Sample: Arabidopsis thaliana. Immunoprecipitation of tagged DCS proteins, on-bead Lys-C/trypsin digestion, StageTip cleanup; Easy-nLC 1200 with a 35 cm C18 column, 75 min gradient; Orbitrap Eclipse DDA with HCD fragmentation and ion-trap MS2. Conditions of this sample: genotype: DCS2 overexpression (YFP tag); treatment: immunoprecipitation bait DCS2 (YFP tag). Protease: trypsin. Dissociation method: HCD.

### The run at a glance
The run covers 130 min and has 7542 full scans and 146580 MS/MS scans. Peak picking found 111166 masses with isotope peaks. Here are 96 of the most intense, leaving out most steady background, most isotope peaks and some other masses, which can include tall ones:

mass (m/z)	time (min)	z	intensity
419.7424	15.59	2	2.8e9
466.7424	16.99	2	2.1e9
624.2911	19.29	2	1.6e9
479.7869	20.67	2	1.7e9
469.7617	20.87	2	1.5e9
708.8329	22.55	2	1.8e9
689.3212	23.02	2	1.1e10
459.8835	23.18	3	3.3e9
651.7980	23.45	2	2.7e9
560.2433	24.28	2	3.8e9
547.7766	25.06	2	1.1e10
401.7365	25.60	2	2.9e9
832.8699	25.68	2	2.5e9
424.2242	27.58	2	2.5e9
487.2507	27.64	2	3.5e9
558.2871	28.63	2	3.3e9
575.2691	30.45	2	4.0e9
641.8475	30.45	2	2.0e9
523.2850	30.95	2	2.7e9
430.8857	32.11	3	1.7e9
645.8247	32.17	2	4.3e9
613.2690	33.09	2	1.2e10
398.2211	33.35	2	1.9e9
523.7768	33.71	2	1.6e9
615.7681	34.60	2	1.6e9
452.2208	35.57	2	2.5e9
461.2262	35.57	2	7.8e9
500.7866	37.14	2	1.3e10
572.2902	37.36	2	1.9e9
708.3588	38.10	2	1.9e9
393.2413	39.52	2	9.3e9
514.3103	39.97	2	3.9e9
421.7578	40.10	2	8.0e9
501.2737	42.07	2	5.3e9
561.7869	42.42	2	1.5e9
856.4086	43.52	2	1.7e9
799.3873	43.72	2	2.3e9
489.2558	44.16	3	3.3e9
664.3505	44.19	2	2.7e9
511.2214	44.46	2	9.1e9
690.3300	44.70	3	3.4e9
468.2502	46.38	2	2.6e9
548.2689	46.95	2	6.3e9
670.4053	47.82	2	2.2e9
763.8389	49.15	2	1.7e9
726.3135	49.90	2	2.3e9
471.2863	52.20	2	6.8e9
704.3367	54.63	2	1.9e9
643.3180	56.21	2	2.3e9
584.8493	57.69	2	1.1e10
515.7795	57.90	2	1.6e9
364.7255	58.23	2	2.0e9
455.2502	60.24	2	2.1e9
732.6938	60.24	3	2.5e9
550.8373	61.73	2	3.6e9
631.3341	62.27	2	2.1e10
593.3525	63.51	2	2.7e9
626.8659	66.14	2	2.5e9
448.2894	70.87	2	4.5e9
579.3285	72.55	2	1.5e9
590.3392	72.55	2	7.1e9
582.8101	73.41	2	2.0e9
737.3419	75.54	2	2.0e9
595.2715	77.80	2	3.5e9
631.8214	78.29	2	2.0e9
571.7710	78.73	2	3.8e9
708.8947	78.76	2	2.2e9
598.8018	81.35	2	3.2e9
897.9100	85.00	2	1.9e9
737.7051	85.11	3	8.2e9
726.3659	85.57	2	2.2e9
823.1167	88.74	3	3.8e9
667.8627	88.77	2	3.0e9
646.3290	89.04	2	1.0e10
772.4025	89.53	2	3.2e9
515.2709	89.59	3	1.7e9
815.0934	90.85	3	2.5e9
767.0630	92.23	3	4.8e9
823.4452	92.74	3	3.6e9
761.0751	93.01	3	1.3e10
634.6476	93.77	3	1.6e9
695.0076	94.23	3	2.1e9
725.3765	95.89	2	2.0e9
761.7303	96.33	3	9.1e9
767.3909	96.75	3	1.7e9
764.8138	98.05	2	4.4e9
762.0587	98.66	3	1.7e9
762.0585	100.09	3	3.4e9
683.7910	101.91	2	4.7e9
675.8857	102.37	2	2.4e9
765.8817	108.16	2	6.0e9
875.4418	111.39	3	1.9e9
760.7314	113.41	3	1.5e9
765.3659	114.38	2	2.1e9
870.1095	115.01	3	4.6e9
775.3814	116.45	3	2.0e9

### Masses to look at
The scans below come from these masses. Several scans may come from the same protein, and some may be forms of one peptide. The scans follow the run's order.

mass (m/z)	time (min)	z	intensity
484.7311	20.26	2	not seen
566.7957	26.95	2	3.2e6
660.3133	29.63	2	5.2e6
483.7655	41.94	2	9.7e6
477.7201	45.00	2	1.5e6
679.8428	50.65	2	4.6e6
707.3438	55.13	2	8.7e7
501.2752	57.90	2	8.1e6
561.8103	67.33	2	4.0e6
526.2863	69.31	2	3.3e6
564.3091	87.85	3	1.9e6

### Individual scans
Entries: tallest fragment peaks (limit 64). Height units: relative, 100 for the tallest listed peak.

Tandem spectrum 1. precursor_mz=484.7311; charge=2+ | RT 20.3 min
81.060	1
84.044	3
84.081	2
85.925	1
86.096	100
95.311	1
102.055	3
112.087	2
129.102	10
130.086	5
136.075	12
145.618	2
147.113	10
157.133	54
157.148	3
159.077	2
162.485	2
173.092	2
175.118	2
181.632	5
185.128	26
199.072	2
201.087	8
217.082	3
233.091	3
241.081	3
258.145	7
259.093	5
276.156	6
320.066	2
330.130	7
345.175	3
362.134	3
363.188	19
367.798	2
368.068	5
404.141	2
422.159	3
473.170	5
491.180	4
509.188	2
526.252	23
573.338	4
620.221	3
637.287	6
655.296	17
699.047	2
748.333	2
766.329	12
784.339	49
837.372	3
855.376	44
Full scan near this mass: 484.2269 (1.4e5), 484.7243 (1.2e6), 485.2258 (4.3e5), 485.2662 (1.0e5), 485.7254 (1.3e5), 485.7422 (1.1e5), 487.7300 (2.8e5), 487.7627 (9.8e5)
Assignment: LAEEYSEK (prob. 99%)
Interpreted peaks: 84.044 imm E-H2O, 84.081 imm K-NH3, 86.096 imm L/I, 102.055 imm E, 129.102 y1-H2O+, 130.086 y1-NH3+, 136.075 imm Y, 147.113 y1+, 157.133 a2+, 173.092 int(AE-CO), 185.128 b2+, 199.072 int(SE-H2O), 201.087 int(AE), 217.082 int(SE), 241.081 int(EE-H2O), 258.145 y2-H2O+, 259.093 int(EE), 276.156 y2+, 330.130 int(AEE), 345.175 y3-H2O+, 363.188 y3+, 422.159 int(EEY), 509.188 int(EEYS), 526.252 y4+, 637.287 y5-H2O+, 655.296 y5+, 766.329 y6-H2O+, 784.339 y6+, 837.372 y7-H2O+, 855.376 y7+

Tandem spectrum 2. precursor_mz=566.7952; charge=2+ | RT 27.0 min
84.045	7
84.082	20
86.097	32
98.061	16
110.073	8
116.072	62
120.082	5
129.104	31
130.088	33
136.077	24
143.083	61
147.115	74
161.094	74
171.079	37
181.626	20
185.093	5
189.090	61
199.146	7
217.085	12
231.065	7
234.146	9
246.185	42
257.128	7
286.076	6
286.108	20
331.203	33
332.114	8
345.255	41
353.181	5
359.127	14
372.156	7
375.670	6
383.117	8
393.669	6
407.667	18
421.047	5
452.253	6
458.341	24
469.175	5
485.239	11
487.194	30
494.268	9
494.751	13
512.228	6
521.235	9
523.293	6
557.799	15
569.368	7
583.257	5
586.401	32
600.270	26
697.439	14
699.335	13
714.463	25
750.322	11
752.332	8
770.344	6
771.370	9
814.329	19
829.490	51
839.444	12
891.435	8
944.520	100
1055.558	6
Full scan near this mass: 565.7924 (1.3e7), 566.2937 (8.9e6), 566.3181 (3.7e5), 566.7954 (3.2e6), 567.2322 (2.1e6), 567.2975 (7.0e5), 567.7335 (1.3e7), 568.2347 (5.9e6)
Assignment: STDDQQIVVK (prob. 99%)
Interpreted peaks: 84.045 imm Q-NH3, 84.082 imm K-NH3, 86.097 imm L/I, 129.104 y1-H2O+, 130.088 y1-NH3+, 147.115 y1+, 161.094 a2+, 171.079 b2-H2O+, 189.090 b2+, 199.146 int(VV), 217.085 int(TD), 231.065 int(DD), 246.185 y2+, 257.128 int(QQ), 286.108 b3-H2O+, 332.114 int(TDD), 345.255 y3+, 359.127 int(DDQ), 372.156 int(DQQ), 458.341 y4+, 523.293 y9++, 557.799 precursor-H2O++, 569.368 y5-NH3+, 586.401 y5+, 697.439 y6-NH3+, 714.463 y6+, 770.344 b7-H2O+, 829.490 y7+, 944.520 y8+

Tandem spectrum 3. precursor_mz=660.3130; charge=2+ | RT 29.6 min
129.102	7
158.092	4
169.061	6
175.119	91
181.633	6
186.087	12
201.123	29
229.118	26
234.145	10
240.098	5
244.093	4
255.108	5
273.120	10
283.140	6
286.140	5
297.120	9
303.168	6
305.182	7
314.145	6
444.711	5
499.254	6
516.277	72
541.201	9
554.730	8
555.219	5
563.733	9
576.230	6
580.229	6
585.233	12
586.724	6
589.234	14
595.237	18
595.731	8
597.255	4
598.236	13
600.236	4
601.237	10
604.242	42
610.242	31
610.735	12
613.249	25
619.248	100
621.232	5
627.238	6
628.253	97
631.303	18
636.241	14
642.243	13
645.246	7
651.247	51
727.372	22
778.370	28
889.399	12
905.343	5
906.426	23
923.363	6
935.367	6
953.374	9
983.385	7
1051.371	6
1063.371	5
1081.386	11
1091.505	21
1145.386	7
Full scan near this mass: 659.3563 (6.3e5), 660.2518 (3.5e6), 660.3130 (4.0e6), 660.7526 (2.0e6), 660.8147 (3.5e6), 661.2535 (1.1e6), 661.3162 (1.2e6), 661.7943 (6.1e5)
Assignment: VEGQQFDPNASK (prob. 99%)
Interpreted peaks: 129.102 y1-H2O+, 201.123 a2+, 229.118 b2+, 234.145 y2+, 255.108 int(NAS-H2O), 273.120 int(NAS), 283.140 int(PNA), 286.140 b3+, 305.182 y3+, 314.145 int(GQQ), 444.711 y8-H2O++, 499.254 y5-NH3+, 516.277 y5+, 631.303 y6+, 778.370 y7+, 889.399 y8-NH3+, 906.426 y8+, 1091.505 y10+

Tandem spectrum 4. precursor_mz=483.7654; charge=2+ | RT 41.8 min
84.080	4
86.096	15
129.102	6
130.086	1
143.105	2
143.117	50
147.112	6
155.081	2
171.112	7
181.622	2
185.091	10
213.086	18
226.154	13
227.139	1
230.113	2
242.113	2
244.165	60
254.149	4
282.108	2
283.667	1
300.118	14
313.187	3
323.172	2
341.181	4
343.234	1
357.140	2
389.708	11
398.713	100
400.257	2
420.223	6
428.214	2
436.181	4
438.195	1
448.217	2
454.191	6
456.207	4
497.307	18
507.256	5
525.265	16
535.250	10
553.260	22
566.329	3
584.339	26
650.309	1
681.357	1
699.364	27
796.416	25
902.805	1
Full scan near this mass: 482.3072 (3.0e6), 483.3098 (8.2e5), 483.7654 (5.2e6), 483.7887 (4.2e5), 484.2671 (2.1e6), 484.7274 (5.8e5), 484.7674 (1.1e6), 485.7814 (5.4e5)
Assignment: GLPDSPGVPK (prob. 99%)
Interpreted peaks: 84.080 imm K-NH3, 86.096 imm L/I, 129.102 y1-H2O+, 130.086 y1-NH3+, 143.117 a2+, 147.112 y1+, 155.081 int(PG), 171.112 b2+, 185.091 int(SP), 213.086 int(PD), 226.154 y2-H2O+, 227.139 y2-NH3+, 242.113 int(SPG), 244.165 y2+, 254.149 int(PGV), 282.108 int(PDS-H2O), 283.667 y6-H2O++, 300.118 int(PDS), 341.181 y7-H2O++, 343.234 y3+, 357.140 int(DSPG), 389.708 y8-H2O++, 398.713 y8++, 400.257 y4+, 454.191 int(PDSPG), 497.307 y5+, 553.260 int(PDSPGV), 566.329 y6-H2O+, 584.339 y6+, 681.357 y7-H2O+, 699.364 y7+, 796.416 y8+

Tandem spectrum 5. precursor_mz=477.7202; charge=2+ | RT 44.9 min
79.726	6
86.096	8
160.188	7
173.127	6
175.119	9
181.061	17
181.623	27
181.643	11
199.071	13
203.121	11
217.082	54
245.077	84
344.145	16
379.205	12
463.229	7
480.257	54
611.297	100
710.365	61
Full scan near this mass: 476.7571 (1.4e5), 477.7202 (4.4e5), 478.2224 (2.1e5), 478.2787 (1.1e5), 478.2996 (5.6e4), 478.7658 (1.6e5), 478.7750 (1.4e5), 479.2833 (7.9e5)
Assignment: DEVMTGFR (prob. 99%)
Interpreted peaks: 175.119 y1+, 217.082 a2+, 245.077 b2+, 344.145 b3+, 379.205 y3+, 463.229 y4-NH3+, 480.257 y4+, 611.297 y5+, 710.365 y6+

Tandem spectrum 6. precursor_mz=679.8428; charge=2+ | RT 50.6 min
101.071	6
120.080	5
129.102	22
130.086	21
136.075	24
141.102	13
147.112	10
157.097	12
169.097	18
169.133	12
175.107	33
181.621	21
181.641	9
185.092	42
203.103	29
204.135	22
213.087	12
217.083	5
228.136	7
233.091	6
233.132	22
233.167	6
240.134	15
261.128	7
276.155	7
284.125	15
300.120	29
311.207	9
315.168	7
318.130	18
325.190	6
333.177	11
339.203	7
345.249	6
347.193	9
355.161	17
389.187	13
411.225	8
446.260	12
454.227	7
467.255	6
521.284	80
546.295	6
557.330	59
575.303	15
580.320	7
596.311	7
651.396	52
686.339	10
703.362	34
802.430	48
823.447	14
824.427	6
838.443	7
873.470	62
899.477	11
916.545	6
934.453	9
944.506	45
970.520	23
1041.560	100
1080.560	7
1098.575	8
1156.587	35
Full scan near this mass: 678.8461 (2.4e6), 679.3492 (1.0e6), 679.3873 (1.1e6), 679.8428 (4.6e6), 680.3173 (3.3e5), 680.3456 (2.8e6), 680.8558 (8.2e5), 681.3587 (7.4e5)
Assignment: TTDPAAVQELEGK (prob. 99%)
Interpreted peaks: 101.071 imm Q, 129.102 y1-H2O+, 130.086 y1-NH3+, 141.102 int(PA-CO), 147.112 y1+, 169.097 int(PA), 175.107 a2+, 185.092 b2-H2O+, 203.103 b2+, 204.135 y2+, 213.087 int(DP), 217.083 int(TD), 228.136 int(VQ), 240.134 int(PAA), 284.125 int(DPA), 300.120 b3-H2O+, 315.168 y3-H2O+, 318.130 b3+, 333.177 y3+, 339.203 int(PAAV), 355.161 int(DPAA), 446.260 y4+, 521.284 y10++, 575.303 y5+, 686.339 y6-NH3+, 703.362 y6+, 802.430 y7+, 873.470 y8+, 944.506 y9+, 1041.560 y10+, 1156.587 y11+

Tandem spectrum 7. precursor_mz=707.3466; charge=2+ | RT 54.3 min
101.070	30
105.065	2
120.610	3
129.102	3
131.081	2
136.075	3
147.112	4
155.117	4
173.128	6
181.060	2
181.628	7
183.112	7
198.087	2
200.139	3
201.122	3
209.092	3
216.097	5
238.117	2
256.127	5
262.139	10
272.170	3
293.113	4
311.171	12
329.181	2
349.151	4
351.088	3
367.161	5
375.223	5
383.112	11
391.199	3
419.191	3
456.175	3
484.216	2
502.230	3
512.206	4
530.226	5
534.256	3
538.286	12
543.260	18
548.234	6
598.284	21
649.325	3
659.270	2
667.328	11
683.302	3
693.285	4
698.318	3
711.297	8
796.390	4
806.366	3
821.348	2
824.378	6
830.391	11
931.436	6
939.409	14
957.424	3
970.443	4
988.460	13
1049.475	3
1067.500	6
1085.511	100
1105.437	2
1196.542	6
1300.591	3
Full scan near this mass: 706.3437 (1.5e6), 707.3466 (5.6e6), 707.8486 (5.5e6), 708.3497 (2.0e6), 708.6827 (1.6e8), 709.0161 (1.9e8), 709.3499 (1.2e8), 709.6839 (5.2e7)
Assignment: LSQPGTYEYLDK (prob. 99%)
Interpreted peaks: 101.070 imm Q, 129.102 y1-H2O+, 136.075 imm Y, 147.112 y1+, 173.128 a2+, 183.112 b2-H2O+, 198.087 int(SQ-H2O), 201.122 b2+, 216.097 int(SQ), 238.117 int(PGT-H2O), 256.127 int(PGT), 262.139 y2+, 293.113 int(YE), 311.171 b3-H2O+, 329.181 b3+, 375.223 y3+, 419.191 int(PGTY), 456.175 int(YEY), 534.256 y9-H2O++, 538.286 y4+, 543.260 y9++, 548.234 int(PGTYE), 598.284 y10-H2O++, 667.328 y5+, 711.297 int(PGTYEY), 830.391 y6+, 931.436 y7+, 970.443 y8-H2O+, 988.460 y8+, 1067.500 y9-H2O+, 1085.511 y9+, 1196.542 y10-NH3+, 1300.591 y11+

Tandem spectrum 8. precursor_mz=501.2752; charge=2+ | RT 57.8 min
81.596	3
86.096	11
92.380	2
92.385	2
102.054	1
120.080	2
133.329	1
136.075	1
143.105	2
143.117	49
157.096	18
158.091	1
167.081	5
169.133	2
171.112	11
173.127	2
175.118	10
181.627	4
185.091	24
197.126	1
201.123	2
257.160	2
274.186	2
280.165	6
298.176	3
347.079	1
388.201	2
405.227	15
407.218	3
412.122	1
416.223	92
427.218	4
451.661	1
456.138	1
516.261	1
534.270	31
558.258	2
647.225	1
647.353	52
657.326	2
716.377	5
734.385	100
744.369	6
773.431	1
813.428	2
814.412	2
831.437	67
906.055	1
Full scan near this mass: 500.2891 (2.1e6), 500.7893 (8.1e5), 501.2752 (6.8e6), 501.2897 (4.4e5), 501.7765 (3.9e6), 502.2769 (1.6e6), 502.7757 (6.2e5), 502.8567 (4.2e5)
Assignment: AVPSIEMVR (prob. 99%)
Interpreted peaks: 86.096 imm L/I, 102.054 imm E, 143.117 a2+, 157.096 int(PS-CO), 158.091 y1-NH3+, 167.081 int(PS-H2O), 169.133 int(VP-CO), 171.112 b2+, 173.127 int(SI-CO), 175.118 y1+, 185.091 int(PS), 197.126 int(VP), 201.123 int(SI), 257.160 y2-NH3+, 274.186 y2+, 280.165 int(PSI-H2O), 298.176 int(PSI), 388.201 y3-NH3+, 405.227 y3+, 407.218 y7-H2O++, 416.223 y7++, 427.218 int(PSIE), 516.261 y4-H2O+, 534.270 y4+, 558.258 int(PSIEM), 647.353 y5+, 657.326 int(PSIEMV), 716.377 y6-H2O+, 734.385 y6+, 813.428 y7-H2O+, 814.412 y7-NH3+, 831.437 y7+

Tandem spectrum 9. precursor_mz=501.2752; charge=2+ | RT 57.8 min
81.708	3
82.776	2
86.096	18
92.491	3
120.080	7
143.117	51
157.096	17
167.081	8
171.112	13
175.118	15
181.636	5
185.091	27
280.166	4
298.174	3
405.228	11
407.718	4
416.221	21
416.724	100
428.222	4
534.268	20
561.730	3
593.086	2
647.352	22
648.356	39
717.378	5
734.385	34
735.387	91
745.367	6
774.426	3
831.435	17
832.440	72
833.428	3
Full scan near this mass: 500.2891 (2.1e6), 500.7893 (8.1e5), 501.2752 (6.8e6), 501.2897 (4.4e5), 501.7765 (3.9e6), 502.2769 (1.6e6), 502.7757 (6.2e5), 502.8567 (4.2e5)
Same precursor as scan 8 and at about the same time. The peaks in common include that scan's b2+, y1+, y3+, y4+, y5+, y6+, y7+ and y7++.
Assignment: AVPSIEMVR (prob. 99%)
Interpreted peaks: 86.096 imm L/I, 143.117 a2+, 171.112 b2+, 175.118 y1+, 280.166 int(PSI-H2O), 298.174 int(PSI), 405.228 y3+, 416.221 y7++, 534.268 y4+, 647.352 y5+, 734.385 y6+, 831.435 y7+

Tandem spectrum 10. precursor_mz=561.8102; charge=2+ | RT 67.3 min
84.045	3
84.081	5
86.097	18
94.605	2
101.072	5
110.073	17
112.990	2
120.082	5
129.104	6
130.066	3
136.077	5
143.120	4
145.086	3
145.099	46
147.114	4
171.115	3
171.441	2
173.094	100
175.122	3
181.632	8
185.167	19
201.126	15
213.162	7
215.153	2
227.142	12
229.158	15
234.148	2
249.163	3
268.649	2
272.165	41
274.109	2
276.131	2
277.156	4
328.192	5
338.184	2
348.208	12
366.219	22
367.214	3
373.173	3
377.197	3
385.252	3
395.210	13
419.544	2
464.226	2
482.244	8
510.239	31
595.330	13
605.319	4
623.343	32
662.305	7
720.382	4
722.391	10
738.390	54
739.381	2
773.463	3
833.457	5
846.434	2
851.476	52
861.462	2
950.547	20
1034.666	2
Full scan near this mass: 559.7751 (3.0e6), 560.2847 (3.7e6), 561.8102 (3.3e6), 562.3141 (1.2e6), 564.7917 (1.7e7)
Assignment: TAVLDGTVHPL (prob. 99%)
Interpreted peaks: 86.097 imm L/I, 110.073 imm H, 143.120 int(AV-CO), 145.099 a2+, 171.115 int(AV), 173.094 b2+, 185.167 int(VL-CO), 201.126 int(TV), 213.162 int(VL), 229.158 y2+, 272.165 b3+, 274.109 int(DGT), 328.192 int(VLD), 348.208 y3-H2O+, 366.219 y3+, 385.252 b4+, 395.210 int(GTVH), 720.382 y7-H2O+, 738.390 y7+, 833.457 y8-H2O+, 851.476 y8+, 950.547 y9+

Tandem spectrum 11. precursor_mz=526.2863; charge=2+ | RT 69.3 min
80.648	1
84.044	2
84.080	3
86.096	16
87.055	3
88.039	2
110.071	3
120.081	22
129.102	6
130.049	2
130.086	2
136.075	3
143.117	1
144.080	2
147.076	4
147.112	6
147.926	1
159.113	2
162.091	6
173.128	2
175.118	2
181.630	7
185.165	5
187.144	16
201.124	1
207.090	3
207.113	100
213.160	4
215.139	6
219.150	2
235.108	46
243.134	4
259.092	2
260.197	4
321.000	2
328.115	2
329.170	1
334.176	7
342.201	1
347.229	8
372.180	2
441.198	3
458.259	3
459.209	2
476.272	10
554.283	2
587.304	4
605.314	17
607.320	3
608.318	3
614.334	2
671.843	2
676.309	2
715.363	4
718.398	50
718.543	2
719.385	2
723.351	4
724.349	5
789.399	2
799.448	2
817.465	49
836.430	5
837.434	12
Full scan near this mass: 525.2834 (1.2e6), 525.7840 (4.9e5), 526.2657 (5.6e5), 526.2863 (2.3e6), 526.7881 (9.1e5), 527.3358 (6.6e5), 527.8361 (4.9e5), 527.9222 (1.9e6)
Assignment: SFVLEESLK (prob. 99%)
Interpreted peaks: 84.044 imm E-H2O, 84.080 imm K-NH3, 86.096 imm L/I, 120.081 imm F, 129.102 y1-H2O+, 130.086 y1-NH3+, 147.112 y1+, 173.128 int(SL-CO), 185.165 int(VL-CO), 201.124 int(SL), 207.113 a2+, 213.160 int(VL), 215.139 int(LE-CO), 235.108 b2+, 243.134 int(LE), 259.092 int(EE), 260.197 y2+, 334.176 b3+, 342.201 int(VLE), 347.229 y3+, 372.180 int(LEE), 458.259 y4-H2O+, 459.209 int(LEES), 476.272 y4+, 587.304 y5-H2O+, 605.314 y5+, 718.398 y6+, 817.465 y7+

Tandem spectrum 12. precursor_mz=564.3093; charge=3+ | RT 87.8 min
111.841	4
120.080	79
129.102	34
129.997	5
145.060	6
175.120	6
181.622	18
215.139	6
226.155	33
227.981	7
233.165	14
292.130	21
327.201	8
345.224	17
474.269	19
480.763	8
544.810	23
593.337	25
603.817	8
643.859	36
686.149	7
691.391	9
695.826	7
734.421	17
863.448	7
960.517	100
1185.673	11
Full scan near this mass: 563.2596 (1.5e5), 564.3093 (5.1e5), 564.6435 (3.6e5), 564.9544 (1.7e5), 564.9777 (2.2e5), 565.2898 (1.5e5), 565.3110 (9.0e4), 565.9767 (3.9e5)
Assignment: SGFITPKPEFIEGIR (prob. 99%)
Interpreted peaks: 120.080 imm F, 145.060 b2+, 175.120 y1+, 215.139 int(IT), 226.155 int(PK), 292.130 b3+, 327.201 int(TPK), 345.224 y3+, 474.269 y4+, 480.763 y8++, 544.810 y9++, 593.337 y10++, 643.859 y11++, 691.391 y12-H2O++, 734.421 y6+, 960.517 y8+, 1185.673 y10+

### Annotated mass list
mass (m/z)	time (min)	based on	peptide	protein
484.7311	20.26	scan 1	LAEEYSEK	GSTF8
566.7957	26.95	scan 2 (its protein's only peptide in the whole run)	STDDQQIVVK	RPA3B (rests on one peptide)
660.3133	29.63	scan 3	VEGQQFDPNASK	GSTF8
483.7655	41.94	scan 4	GLPDSPGVPK	GSA2 (or a close relative)
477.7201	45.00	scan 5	DEVMTGFR	GSA2 (or a close relative)
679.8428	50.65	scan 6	TTDPAAVQELEGK	GSTF8
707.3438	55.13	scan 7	LSQPGTYEYLDK	GSA2
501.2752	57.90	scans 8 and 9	AVPSIEMVR	GSA2 (or a close relative)
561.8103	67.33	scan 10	TAVLDGTVHPL	EXO70A1
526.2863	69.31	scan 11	SFVLEESLK	EXO70A1
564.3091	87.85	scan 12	SGFITPKPEFIEGIR	GSA2

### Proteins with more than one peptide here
- Scans 1, 3 and 6: 3 peptides of Glutathione S-transferase F8, chloroplastic (GSTF8, Q96266). These scans cover residues 123-130, 152-163 and 177-189 of its 263 residues.
- Scans 4, 5, 7, 8, 9 and 12: 5 peptides of Glutamate-1-semialdehyde 2,1-aminomutase 2, chloroplastic (GSA2, Q42522). These scans cover residues 149-157, 208-217, 257-271, 284-291 and 362-373 of its 472 residues. 3 of the peptides could also come from a close relative.
- Scans 10 and 11: 2 peptides of Exocyst complex component EXO70A1 (EXO70A1, Q9LZD3). These scans cover residues 235-243 and 394-404 of its 638 residues.